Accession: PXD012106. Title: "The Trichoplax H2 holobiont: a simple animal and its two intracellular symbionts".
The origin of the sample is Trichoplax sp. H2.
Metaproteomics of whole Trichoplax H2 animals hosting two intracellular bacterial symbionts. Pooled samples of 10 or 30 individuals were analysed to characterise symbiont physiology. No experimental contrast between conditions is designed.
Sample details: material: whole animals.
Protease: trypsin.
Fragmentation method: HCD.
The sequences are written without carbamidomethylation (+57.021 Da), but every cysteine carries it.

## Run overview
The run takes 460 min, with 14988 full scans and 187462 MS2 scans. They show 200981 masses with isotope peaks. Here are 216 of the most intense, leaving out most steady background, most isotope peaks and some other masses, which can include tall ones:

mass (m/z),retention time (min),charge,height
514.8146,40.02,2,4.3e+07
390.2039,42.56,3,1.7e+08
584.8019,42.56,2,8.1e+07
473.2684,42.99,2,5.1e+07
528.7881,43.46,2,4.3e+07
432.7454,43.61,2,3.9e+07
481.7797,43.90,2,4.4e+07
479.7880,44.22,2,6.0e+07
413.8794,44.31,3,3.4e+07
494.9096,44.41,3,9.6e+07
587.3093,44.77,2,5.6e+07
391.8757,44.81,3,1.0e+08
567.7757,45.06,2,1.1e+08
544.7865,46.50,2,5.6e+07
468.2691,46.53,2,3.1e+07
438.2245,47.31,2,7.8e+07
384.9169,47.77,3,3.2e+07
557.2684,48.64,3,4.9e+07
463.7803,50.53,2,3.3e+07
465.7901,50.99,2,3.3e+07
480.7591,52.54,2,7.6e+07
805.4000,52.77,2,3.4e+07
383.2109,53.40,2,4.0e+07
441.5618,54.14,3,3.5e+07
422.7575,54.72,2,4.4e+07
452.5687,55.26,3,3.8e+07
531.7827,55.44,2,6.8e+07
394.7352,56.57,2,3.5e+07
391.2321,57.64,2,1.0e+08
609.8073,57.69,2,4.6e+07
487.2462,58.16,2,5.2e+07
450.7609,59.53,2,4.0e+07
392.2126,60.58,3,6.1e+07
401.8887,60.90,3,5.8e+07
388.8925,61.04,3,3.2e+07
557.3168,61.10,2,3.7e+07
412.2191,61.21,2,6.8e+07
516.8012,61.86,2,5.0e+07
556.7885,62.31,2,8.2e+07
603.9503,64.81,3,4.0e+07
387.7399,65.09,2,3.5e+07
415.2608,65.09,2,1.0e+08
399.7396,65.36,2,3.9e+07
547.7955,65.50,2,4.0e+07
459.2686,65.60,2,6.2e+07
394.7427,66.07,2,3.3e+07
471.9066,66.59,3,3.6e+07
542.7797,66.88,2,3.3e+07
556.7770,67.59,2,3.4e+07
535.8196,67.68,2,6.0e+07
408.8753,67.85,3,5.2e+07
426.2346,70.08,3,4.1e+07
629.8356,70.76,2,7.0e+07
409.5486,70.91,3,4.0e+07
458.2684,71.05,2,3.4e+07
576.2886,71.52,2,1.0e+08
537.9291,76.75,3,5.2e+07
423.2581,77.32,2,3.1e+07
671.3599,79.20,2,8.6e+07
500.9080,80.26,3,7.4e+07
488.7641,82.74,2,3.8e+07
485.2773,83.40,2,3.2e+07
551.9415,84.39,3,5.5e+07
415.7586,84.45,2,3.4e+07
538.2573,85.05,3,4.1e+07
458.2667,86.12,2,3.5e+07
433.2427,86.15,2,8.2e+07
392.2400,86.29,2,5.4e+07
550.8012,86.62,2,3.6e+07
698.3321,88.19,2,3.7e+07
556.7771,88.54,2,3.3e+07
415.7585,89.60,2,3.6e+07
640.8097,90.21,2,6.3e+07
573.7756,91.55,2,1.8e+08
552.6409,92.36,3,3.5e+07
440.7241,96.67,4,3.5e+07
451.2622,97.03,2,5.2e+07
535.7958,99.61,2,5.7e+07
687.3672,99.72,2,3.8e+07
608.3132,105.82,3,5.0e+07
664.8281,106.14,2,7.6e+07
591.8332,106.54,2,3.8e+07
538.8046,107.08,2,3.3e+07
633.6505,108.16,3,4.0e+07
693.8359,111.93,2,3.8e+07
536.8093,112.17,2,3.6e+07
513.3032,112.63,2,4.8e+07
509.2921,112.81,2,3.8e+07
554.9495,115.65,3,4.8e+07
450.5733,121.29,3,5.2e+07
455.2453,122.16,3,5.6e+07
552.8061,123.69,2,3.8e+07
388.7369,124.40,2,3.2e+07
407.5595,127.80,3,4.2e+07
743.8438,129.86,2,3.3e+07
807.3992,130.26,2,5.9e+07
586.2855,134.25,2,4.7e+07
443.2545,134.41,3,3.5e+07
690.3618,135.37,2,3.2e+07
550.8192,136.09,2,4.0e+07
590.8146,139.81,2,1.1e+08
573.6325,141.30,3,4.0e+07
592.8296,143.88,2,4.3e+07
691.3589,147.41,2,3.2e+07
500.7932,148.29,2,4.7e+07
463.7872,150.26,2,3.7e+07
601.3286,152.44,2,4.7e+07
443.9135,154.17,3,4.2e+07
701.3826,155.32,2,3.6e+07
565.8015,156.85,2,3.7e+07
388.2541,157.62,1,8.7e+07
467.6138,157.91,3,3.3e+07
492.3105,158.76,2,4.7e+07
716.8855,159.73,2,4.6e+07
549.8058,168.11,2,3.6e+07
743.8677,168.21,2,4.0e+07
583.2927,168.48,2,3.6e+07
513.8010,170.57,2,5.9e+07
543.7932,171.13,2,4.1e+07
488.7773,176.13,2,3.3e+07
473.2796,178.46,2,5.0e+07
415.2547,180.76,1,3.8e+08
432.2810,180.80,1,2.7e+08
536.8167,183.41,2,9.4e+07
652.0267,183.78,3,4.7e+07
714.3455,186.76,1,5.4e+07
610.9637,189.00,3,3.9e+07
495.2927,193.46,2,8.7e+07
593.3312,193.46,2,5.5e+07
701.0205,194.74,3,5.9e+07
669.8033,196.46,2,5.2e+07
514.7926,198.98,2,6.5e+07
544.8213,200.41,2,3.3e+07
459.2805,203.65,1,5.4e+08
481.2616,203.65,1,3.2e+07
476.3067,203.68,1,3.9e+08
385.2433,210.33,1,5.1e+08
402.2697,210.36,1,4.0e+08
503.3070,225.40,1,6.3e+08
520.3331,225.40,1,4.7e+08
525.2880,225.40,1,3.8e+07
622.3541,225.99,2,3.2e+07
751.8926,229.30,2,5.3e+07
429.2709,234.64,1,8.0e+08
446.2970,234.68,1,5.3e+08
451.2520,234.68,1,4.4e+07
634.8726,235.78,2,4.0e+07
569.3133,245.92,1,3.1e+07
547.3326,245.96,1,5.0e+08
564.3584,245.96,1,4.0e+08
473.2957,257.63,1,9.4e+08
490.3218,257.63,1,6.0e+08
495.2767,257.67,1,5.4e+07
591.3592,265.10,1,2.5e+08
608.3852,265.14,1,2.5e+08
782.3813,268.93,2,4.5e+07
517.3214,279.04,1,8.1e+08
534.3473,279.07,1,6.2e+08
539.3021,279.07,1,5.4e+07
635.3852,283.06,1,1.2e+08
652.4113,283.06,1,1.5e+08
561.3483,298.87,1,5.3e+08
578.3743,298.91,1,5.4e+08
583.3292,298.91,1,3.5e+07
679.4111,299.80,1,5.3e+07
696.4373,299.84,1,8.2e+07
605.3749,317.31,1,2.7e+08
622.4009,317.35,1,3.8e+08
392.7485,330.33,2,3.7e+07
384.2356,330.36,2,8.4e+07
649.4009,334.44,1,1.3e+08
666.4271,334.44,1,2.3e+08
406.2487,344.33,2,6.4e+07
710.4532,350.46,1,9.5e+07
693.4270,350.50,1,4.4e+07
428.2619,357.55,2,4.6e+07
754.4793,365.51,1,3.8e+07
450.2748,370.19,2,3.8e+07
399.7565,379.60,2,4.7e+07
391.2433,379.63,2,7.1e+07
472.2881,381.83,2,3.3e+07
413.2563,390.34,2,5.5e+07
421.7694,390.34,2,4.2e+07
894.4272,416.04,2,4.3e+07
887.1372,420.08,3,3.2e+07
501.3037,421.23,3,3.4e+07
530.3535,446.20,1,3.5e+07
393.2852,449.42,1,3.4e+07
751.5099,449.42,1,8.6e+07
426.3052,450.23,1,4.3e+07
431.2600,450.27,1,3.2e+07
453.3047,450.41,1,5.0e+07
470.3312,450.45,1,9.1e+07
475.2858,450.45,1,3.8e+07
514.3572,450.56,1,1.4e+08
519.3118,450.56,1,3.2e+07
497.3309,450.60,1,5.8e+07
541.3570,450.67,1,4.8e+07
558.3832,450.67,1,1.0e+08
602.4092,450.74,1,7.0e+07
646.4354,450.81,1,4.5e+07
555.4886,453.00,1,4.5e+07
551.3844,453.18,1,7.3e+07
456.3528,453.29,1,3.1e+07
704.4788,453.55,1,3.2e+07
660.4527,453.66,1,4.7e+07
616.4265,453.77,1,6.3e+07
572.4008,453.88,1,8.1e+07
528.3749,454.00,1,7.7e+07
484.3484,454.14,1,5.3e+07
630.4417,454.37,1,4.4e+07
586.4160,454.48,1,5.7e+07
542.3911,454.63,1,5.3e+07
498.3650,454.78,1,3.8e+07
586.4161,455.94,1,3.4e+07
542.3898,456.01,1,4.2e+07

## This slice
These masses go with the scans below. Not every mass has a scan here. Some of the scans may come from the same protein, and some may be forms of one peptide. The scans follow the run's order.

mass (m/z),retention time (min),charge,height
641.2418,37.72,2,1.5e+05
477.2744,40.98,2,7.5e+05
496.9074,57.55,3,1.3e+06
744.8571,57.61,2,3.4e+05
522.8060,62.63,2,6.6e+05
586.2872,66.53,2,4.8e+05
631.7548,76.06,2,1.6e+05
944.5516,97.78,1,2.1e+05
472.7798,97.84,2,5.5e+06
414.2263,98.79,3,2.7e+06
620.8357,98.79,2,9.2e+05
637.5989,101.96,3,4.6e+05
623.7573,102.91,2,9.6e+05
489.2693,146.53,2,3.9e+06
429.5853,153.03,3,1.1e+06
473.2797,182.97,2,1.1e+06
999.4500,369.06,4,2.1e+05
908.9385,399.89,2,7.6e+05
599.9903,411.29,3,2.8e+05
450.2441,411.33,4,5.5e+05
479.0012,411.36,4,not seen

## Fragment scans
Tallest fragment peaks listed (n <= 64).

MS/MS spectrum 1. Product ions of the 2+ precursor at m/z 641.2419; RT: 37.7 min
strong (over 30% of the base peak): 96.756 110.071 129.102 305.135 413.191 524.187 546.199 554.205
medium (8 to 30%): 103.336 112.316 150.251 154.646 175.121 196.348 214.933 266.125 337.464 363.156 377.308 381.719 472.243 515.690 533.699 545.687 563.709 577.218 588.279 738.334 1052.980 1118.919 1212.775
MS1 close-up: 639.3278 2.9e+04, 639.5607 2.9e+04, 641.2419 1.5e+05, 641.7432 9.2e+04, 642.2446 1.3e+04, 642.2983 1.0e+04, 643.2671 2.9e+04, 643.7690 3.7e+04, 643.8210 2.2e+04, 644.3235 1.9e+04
Peak annotations: -
Proposed peptide: none found

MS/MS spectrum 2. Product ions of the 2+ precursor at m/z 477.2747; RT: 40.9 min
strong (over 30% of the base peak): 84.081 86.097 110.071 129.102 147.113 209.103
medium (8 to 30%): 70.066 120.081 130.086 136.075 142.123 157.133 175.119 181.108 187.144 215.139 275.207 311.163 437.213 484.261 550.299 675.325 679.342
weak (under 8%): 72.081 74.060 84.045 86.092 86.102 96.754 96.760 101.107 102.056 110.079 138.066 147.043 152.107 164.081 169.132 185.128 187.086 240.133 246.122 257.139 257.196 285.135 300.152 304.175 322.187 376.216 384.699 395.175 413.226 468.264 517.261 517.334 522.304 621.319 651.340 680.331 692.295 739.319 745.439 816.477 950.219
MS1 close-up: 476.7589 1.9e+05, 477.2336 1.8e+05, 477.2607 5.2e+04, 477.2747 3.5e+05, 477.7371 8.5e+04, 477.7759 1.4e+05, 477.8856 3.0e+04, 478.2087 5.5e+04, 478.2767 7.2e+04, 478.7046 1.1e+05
Peak annotations: y1 +K at 147.113; y2 +K at 275.207; y4 +LE at 517.334; y6 +LD at 745.439; y7 +A at 816.477; b2 +HA at 209.103; b3 +L at 322.187; b4 +D at 437.213; b5 +L at 550.299; b6 +E at 679.342; y1-H2O at 129.102; y1-NH3 at 130.086; y2-H2O at 257.196; b3-H2O at 304.175; a2 at 181.108; a5 at 522.304; precursor-H2O++ at 468.264; internal-AL-CO at 157.133; internal-AL at 185.128; internal-ALD at 300.152; Imm-E-H2O at 84.045; Imm-K-NH3 at 84.081; Imm-L/I at 86.097; Imm-K at 101.107; Imm-E at 102.056; Imm-H at 110.071
Proposed peptide: HALDLEKK
Certainty: 99%
From: Ferritin (TRIADDRAFT_37874, B3RZS9, Trichoplax adhaerens)

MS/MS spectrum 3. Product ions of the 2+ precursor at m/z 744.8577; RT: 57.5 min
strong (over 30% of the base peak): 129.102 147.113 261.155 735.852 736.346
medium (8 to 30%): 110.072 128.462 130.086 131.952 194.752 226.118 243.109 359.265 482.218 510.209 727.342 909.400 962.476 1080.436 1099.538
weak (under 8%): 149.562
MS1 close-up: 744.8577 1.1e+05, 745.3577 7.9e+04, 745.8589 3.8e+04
Peak annotations: y1 +K at 147.113; y2 +N at 261.155; y9 at 962.476; y10 +H at 1099.538; b2 +QN at 243.109; y1-H2O at 129.102; y1-NH3 at 130.086; b4-NH3 at 510.209; precursor-H2O++ at 735.852; precursor-NH3++ at 736.346; Imm-H at 110.072
Proposed peptide: QNFHAESEATLNK
Certainty: 90%
From: Ferritin (TRIADDRAFT_37874, B3RZS9, Trichoplax adhaerens)

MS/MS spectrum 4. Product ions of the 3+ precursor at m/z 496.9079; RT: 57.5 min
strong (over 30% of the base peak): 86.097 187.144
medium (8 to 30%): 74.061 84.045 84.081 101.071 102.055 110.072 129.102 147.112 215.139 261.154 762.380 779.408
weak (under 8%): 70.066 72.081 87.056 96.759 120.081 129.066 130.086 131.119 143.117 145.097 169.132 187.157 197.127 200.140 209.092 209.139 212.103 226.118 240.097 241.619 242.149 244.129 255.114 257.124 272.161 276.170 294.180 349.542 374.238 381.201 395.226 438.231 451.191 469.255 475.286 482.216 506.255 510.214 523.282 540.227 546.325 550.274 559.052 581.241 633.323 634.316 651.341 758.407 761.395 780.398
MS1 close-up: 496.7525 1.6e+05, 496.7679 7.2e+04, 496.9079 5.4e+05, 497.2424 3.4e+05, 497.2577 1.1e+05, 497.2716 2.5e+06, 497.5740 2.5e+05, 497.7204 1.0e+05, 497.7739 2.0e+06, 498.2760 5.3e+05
Peak annotations: y1 +K at 147.112; y1++ at 74.061; y2 +N at 261.154; y3 +L at 374.238; y4 +T at 475.286; y5 +A at 546.325; y10++ at 550.274; y1-H2O at 129.102; y1-NH3 at 130.086; y2-NH3 at 244.129; b4-NH3 at 510.214; b4-H2O++ at 255.114; b5-NH3 at 581.241; a1 at 101.071; Imm-E-H2O at 84.045; Imm-K-NH3 at 84.081; Imm-L/I at 86.097; Imm-N at 87.056; Imm-E at 102.055; Imm-H at 110.072; Imm-F at 120.081
Proposed peptide: QNFHAESEATLNK
Certainty: 99%
From: Ferritin (TRIADDRAFT_37874, B3RZS9, Trichoplax adhaerens)

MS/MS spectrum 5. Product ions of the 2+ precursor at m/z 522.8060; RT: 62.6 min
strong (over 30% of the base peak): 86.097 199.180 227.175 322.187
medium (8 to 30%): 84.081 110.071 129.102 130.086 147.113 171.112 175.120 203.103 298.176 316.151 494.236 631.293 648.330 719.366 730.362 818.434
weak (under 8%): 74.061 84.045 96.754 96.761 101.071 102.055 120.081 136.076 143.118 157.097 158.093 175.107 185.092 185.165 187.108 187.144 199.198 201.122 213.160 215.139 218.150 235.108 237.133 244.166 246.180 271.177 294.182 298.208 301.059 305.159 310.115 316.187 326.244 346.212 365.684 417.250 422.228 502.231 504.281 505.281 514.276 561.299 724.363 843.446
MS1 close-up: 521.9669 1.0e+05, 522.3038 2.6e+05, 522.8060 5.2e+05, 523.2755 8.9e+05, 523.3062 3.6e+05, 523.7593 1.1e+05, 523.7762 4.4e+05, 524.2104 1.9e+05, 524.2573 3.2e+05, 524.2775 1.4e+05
Peak annotations: y1 +K at 147.113; y2 +A at 218.150; y3 +Q at 346.212; y4 +A at 417.250; y5 +S at 504.281; y6 +G at 561.299; y7 +S at 648.330; y8 +A at 719.366; y9 +V at 818.434; b2 +IL at 227.175; b3 +V at 326.244; y1-H2O at 129.102; y1-NH3 at 130.086; y2-NH3 at 201.122; y7-NH3++ at 316.151; a2 at 199.180; internal-VA-CO at 143.118; internal-VA at 171.112; internal-LV-CO at 185.165; internal-LV at 213.160; Imm-Q-NH3 at 84.045; Imm-K-NH3 at 84.081; Imm-L/I at 86.097; Imm-Q at 101.071
Proposed peptide: ILVASGSAQAK
Certainty: 99%
From: WD repeat-containing protein 70 (TRIADDRAFT_57645, B3S013, Trichoplax adhaerens)
Probably mixed in: TTIVHGDFR (2+), giving y1 at 175.120; b2 at 203.103; b3 at 316.187; y2 at 322.187; y4 at 494.236; y5 at 631.293; b7 at 724.363; y6 at 730.362; y7 at 843.446

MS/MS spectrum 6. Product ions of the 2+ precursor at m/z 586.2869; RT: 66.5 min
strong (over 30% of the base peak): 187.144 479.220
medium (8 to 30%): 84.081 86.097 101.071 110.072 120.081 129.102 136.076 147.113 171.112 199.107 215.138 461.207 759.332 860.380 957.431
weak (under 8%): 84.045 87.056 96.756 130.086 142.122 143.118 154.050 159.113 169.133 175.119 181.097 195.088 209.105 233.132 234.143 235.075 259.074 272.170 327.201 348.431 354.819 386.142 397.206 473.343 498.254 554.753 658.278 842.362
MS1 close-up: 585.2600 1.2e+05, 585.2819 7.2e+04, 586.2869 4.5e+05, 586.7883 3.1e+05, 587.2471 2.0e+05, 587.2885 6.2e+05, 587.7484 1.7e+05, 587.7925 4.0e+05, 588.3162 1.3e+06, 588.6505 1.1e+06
Peak annotations: y1 +K at 147.113; y2 +S at 234.143; y3 +Y at 397.206; y4 +T at 498.254; y5 +C at 658.278; y6 +T at 759.332; y7 +T at 860.380; y8 +P at 957.431; y8++ at 479.220; b2 +TI at 215.138; y1-H2O at 129.102; y1-NH3 at 130.086; y7-H2O at 842.362; a2 at 187.144; internal-PT-CO at 171.112; internal-PT-H2O at 181.097; internal-PT at 199.107; Imm-K-NH3 at 84.081; Imm-L/I at 86.097; Imm-Y at 136.076
Proposed peptide: TIPTTCTYSK
Certainty: 99%
From: WD repeat-containing protein 70 (TRIADDRAFT_57645, B3S013, Trichoplax adhaerens)

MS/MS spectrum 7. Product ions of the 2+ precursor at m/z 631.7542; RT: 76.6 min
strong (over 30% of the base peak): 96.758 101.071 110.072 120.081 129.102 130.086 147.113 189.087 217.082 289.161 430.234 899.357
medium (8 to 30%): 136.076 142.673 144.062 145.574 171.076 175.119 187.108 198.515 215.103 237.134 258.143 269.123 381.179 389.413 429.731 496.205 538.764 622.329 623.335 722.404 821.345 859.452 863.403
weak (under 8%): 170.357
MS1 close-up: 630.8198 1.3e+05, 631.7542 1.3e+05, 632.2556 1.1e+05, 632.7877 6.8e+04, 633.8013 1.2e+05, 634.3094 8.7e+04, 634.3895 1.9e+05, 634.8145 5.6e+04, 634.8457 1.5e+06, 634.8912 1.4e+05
Peak annotations: y1 +K at 147.113; y3 +SM(+15.99) at 381.179; y4 +D at 496.205; y8 at 899.357; b2 +SE at 217.082; y1-H2O at 129.102; y1-NH3 at 130.086; a2 at 189.087; internal-VD-CO at 187.108; internal-VD at 215.103; Imm-F at 120.081
Proposed peptide: SEFGSCVDSM(+15.99)K
Certainty: 99%
From: Ferritin (TRIADDRAFT_37874, B3RZS9, Trichoplax adhaerens)

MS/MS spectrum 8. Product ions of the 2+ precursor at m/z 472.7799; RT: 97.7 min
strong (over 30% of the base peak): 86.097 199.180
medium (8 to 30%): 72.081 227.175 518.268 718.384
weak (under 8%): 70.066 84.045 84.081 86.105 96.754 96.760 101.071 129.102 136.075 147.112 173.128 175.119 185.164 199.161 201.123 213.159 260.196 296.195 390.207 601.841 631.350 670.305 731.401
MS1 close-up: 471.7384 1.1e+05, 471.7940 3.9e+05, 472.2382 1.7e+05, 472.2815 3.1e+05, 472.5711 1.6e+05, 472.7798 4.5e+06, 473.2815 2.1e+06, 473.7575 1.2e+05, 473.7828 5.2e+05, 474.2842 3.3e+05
Peak annotations: y1 +R at 175.119; y3 +NT at 390.207; y4 +Q at 518.268; y5 +L at 631.350; y6 +S at 718.384; b2 +LL at 227.175; b3-H2O at 296.195; a2 at 199.180; internal-LS-CO at 173.128; internal-LS at 201.123; Imm-Q-NH3 at 84.045; Imm-L/I at 86.097; Imm-Q at 101.071
Proposed peptide: LLSLQNTR
Certainty: 99%
From: Ferritin (TRIADDRAFT_37874, B3RZS9, Trichoplax adhaerens)

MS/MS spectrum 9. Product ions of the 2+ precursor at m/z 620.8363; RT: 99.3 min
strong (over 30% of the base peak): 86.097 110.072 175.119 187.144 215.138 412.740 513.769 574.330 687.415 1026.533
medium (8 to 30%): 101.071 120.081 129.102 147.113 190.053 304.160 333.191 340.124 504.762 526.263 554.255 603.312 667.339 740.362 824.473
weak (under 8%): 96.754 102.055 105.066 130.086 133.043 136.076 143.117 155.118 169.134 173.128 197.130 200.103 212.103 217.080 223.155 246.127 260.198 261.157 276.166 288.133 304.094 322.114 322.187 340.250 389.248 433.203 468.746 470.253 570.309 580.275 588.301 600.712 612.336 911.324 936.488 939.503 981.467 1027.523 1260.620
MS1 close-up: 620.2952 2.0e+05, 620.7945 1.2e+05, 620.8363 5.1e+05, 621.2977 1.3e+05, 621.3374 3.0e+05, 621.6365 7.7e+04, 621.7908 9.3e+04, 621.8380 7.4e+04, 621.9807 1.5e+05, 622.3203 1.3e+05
Peak annotations: y1 +R at 175.119; y2 +T at 276.166; y3 +L at 389.248; y5 +GQ at 574.330; y6 +I at 687.415; y7 +H at 824.473; y7++ at 412.740; y8 +D at 939.503; y8++ at 470.253; y9 +S at 1026.533; y9++ at 513.769; y10++ +L at 570.309; b2 +TL at 215.138; b5 +SDH at 554.255; b6 +I at 667.339; y9-H2O++ at 504.762; b2-H2O at 197.130; a2 at 187.144; a5 at 526.263; internal-SDH-H2O at 322.114; internal-SDH at 340.124; Imm-L/I at 86.097; Imm-Q at 101.071; Imm-H at 110.072
Proposed peptide: TLSDHIGQLTR
Certainty: 99%
From: Ferritin (TRIADDRAFT_37874, B3RZS9, Trichoplax adhaerens)

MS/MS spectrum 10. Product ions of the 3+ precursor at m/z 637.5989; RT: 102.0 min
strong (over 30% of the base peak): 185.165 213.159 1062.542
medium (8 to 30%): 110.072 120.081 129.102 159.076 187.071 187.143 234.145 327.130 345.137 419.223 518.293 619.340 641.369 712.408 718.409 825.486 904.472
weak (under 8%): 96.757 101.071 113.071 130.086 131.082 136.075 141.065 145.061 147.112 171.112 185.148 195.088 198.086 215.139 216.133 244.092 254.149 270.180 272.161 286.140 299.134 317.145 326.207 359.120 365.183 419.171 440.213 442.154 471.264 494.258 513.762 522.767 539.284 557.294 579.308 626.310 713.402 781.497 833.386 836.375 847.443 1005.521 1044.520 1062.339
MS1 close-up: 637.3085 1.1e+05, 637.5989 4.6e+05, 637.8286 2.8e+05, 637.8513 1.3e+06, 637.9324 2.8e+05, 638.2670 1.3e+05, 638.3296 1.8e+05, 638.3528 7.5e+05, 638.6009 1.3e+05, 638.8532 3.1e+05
Peak annotations: y1 +K at 147.112; y2 +S at 234.145; y3 +M at 365.183; y7 at 836.375; b2 +GS at 145.061; b4 +CH at 442.154; y1-H2O at 129.102; y1-NH3 at 130.086; y2-H2O at 216.133; Imm-Q at 101.071; Imm-H at 110.072; Imm-F at 120.081
Proposed peptide: GSCHPCQTFDNEIMSK
Certainty: 90%
From: Oxidation resistance protein 1 (TRIADDRAFT_28587, B3S410, Trichoplax adhaerens)
Probably mixed in: VLGTGEVTVGQSK (2+), giving b2 at 213.159; b3 at 270.180; y4 at 419.223; y5 at 518.293; b6 at 557.294; y6 at 619.340; y7 at 718.409; y9 at 904.472; y10 at 1005.521; y11 at 1062.542

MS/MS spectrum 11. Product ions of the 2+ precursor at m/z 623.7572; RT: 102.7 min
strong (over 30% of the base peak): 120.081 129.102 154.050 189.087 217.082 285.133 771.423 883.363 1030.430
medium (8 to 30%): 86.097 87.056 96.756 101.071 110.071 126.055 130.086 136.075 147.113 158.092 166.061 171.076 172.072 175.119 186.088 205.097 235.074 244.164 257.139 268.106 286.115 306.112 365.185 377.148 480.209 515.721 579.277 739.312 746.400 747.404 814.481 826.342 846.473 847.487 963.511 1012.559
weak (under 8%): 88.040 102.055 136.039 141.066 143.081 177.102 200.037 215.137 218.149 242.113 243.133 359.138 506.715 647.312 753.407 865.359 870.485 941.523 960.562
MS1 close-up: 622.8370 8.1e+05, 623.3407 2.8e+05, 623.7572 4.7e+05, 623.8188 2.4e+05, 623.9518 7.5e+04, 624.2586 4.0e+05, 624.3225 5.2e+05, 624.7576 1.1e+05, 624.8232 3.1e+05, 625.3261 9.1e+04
Relative to scan 7, the neutral mass is about 15.99 Da lighter. Recurring here: scan 7's b2 and y1. Moved by the same mass: that scan's y3 to 365.185, y4 to 480.209, y8 to 883.363.
Peak annotations: y1 +K at 147.113; y3 +SM at 365.185; y4 +D at 480.209; y5 +V at 579.277; y6 +C at 739.312; y7 +S at 826.342; y8 +G at 883.363; y9 +F at 1030.430; y9++ at 515.721; b2 +SE at 217.082; y1-H2O at 129.102; y1-NH3 at 130.086; y8-H2O at 865.359; y9-H2O++ at 506.715; a2 at 189.087; internal-FG-CO at 177.102; internal-FG at 205.097; Imm-D at 88.040; Imm-E at 102.055; Imm-F at 120.081
Proposed peptide: SEFGSCVDSMK
Certainty: 99%
From: Ferritin (TRIADDRAFT_37874, B3RZS9, Trichoplax adhaerens)

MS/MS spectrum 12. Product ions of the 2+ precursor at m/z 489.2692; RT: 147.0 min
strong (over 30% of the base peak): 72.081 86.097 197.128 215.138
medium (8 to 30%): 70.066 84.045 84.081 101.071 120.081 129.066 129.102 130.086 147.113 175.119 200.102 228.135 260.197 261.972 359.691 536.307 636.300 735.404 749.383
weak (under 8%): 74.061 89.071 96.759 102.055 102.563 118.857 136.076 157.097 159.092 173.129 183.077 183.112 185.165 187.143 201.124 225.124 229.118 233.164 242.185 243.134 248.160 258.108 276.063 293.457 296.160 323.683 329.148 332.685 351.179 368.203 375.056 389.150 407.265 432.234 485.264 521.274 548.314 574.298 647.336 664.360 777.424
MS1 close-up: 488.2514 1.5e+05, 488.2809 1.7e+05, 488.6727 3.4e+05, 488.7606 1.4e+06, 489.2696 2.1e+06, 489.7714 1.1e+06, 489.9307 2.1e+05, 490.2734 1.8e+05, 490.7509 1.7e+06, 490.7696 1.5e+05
Peak annotations: y1 +K at 147.113; y2 +L at 260.197; y3 +F at 407.265; y4 +E at 536.307; y5 +Q at 664.360; y5++ at 332.685; y6 +A at 735.404; y6++ at 368.203; b2 +EI at 243.134; y1-H2O at 129.102; y1-NH3 at 130.086; y2-H2O at 242.185; y5-NH3 at 647.336; y5-H2O++ at 323.683; y6-NH3++ at 359.691; b2-H2O at 225.124; b3-H2O at 296.160; a1 at 102.055; a2 at 215.138; Imm-E-H2O at 84.045; Imm-K-NH3 at 84.081; Imm-L/I at 86.097; Imm-Q at 101.071; Imm-F at 120.081
Proposed peptide: EIAQEFLK
Certainty: 99%
From: glutathione transferase (TRIADDRAFT_63817, B3RU76, Trichoplax adhaerens)

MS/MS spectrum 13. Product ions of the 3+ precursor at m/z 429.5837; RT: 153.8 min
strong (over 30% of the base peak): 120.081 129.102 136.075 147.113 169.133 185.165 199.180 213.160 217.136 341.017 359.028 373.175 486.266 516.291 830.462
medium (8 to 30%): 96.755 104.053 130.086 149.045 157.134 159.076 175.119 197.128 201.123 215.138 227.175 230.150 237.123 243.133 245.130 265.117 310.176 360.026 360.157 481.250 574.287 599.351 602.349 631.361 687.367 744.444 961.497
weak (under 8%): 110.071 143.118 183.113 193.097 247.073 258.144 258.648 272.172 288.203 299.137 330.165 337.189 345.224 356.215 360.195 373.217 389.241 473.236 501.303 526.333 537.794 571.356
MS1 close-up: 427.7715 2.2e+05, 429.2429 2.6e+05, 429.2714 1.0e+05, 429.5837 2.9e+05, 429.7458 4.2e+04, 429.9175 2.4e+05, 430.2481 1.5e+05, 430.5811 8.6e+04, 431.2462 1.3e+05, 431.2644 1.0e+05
Peak annotations: y1 +K at 147.113; y4 +KPE at 501.303; y5 +T at 602.349; y7 +DI at 830.462; y8 +M at 961.497; y8++ at 481.250; y9++ +L at 537.794; b2 +IV at 213.160; y1-H2O at 129.102; y1-NH3 at 130.086; y2-H2O at 258.144; a2 at 185.165; internal-DIT at 330.165; internal-LMD at 360.157; Imm-M at 104.053
Proposed peptide: IVLMDITKPEK
Certainty: 99%
From: Ferritin (TRIADDRAFT_37874, B3RZS9, Trichoplax adhaerens)
Probably mixed in: RTDLLLTYYK (3+), giving y2 at 310.176; y3 at 473.236; b4 at 486.266; y4 at 574.287; b5 at 599.351; y5 at 687.367

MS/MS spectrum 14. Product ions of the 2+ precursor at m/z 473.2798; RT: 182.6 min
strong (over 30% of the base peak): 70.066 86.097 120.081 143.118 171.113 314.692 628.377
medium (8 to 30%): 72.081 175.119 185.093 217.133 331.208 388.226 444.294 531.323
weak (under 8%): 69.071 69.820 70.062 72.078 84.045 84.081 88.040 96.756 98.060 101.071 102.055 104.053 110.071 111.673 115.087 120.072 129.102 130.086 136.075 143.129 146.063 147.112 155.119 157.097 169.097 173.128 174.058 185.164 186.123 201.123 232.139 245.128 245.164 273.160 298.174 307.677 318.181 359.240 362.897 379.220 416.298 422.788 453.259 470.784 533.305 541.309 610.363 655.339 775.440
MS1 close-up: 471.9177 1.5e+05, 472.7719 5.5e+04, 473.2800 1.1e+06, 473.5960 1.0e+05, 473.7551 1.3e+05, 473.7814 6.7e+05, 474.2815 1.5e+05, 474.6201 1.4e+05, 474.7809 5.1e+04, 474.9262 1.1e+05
Peak annotations: -
Proposed peptide: unassigned

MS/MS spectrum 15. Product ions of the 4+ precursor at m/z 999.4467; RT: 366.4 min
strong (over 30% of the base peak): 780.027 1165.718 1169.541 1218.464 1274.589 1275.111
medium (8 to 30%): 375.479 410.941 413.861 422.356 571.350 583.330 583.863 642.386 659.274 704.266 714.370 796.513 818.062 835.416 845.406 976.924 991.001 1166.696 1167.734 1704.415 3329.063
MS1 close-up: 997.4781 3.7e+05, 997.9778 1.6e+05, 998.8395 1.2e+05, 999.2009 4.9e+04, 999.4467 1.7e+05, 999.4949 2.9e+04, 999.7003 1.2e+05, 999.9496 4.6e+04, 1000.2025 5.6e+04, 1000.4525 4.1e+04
Peak annotations: -
Proposed peptide: unidentified

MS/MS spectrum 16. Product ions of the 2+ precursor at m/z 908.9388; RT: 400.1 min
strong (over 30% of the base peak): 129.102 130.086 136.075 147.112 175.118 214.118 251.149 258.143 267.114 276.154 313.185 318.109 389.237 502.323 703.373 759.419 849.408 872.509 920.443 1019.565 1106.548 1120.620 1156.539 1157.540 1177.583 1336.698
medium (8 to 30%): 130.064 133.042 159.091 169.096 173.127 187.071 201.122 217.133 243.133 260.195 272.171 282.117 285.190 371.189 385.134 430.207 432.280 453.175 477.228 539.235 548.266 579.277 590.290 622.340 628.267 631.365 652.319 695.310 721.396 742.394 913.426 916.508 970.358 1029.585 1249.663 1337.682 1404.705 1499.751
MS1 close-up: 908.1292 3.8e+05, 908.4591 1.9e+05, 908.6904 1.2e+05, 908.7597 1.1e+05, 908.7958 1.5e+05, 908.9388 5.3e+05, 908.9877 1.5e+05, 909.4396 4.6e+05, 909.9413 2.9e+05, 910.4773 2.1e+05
Peak annotations: y1 +K at 147.112; y2 +E at 276.154; y3 +I at 389.237; y4 +I at 502.323; y5 +E at 631.365; y6 +Q at 759.419; y7 +I at 872.509; y8 +F at 1019.565; y9 +T at 1120.620; y10 +E at 1249.663; y11 +S at 1336.698; y12 +Y at 1499.751; b2 +AD at 187.071; b3 +M at 318.109; y1-H2O at 129.102; y1-NH3 at 130.086; y2-H2O at 258.143; y6-NH3 at 742.394; internal-EI at 243.133; internal-IQE at 371.189; Imm-Y at 136.075
Proposed peptide: ADMYSETFIQEIIEK
Certainty: 99%
From: glutathione transferase (TRIADDRAFT_63817, B3RU76, Trichoplax adhaerens)

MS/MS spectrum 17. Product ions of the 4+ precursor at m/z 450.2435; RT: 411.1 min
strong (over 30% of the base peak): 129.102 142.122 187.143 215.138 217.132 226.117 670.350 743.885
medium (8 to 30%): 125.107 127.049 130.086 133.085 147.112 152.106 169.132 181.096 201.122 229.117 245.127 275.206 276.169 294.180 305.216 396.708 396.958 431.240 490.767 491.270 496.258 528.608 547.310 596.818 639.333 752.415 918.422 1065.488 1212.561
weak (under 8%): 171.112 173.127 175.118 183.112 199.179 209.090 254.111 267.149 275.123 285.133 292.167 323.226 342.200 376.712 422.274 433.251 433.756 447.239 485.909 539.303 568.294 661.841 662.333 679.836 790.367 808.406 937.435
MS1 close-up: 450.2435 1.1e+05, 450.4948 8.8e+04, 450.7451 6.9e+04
Peak annotations: y1 +K at 147.112; y2 +K at 275.206; y3 +F at 422.274; y8++ at 539.303; y9++ +D at 596.818; y10++ +F at 670.350; y10+++ at 447.239; y11++ +F at 743.885; y11+++ at 496.258; y12+++ +P at 528.608; y12++++ at 396.708; b2 +LT at 215.138; y1-H2O at 129.102; y1-NH3 at 130.086; y10-NH3++ at 661.841; b3-H2O at 294.180; b11-H2O++ at 679.836; a2 at 187.143; y12++++ isotope at 396.958
Proposed peptide: LTPFFDRLEEQFKK
Certainty: 99%
From: glutathione transferase (TRIADDRAFT_63817, B3RU76, Trichoplax adhaerens)

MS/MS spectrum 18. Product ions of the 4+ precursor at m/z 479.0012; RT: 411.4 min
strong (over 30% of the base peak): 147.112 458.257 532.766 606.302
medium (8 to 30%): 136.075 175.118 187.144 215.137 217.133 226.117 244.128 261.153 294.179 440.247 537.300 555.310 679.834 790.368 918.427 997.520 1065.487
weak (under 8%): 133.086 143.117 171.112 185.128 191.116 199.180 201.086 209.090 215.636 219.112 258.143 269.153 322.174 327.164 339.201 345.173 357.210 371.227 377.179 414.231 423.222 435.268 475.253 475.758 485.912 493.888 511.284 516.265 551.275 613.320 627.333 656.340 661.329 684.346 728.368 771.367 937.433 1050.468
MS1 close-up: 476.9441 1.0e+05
Peak annotations: y1 +K at 147.112; y2 +F at 294.179; y4 +EQ at 551.275; y7++ +RLE at 475.253; y8++ +D at 532.766; y9++ +F at 606.302; y10++ +F at 679.834; y11++ +P at 728.368; y11+++ at 485.912; b2 +DK at 244.128; b3 +L at 357.210; b4 +T at 458.257; b5 +P at 555.310; b2-H2O at 226.117; b3-H2O at 339.201; b4-H2O at 440.247; b5-H2O at 537.300; b5-H2O++ at 269.153; internal-LT-CO at 187.144; internal-LT at 215.137
Proposed peptide: DKLTPFFDRLEEQFK
Certainty: 99%
From: glutathione transferase (TRIADDRAFT_63817, B3RU76, Trichoplax adhaerens)

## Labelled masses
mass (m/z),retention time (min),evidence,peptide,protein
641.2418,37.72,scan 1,unknown,-
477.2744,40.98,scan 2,HALDLEKK,Ferritin (B3RZS9)
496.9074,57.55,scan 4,QNFHAESEATLNK,Ferritin (B3RZS9)
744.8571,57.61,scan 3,QNFHAESEATLNK,Ferritin (B3RZS9)
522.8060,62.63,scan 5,ILVASGSAQAK,WD repeat-containing protein 70 (B3S013)
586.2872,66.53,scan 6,TIPTTCTYSK,WD repeat-containing protein 70 (B3S013)
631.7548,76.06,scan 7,SEFGSCVDSM(+15.99)K,Ferritin (B3RZS9)
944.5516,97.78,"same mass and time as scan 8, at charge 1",LLSLQNTR,Ferritin (B3RZS9)
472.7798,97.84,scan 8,LLSLQNTR,Ferritin (B3RZS9)
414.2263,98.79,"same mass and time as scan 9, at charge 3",TLSDHIGQLTR,Ferritin (B3RZS9)
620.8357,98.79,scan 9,TLSDHIGQLTR,Ferritin (B3RZS9)
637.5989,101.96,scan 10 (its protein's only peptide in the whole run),GSCHPCQTFDNEIMSK,Oxidation resistance protein 1 (B3S410) (rests on one peptide)
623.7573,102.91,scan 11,SEFGSCVDSMK,Ferritin (B3RZS9)
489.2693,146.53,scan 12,EIAQEFLK,glutathione transferase (B3RU76)
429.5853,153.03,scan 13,IVLMDITKPEK,Ferritin (B3RZS9)
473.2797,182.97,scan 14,unknown,-
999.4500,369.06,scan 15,unknown,-
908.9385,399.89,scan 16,ADMYSETFIQEIIEK,glutathione transferase (B3RU76)
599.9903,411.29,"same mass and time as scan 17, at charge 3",LTPFFDRLEEQFKK,glutathione transferase (B3RU76)
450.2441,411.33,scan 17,LTPFFDRLEEQFKK,glutathione transferase (B3RU76)
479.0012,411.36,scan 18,DKLTPFFDRLEEQFK,glutathione transferase (B3RU76)

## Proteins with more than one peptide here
- Scans 2, 3, 4, 7, 8, 9, 11 and 13: 6 peptides of Ferritin (TRIADDRAFT_37874, B3RZS9, Trichoplax adhaerens). These scans cover residues 6-18, 65-72, 76-105 and 143-153 of its 170 residues.
- Scans 5 and 6: 2 peptides of WD repeat-containing protein 70 (TRIADDRAFT_57645, B3S013, Trichoplax adhaerens). These scans cover residues 205-215 and 294-303 of its 616 residues.
- Scans 12, 16, 17 and 18: 4 peptides of glutathione transferase (TRIADDRAFT_63817, B3RU76, Trichoplax adhaerens). These scans cover residues 88-102 and 120-143 of its 208 residues.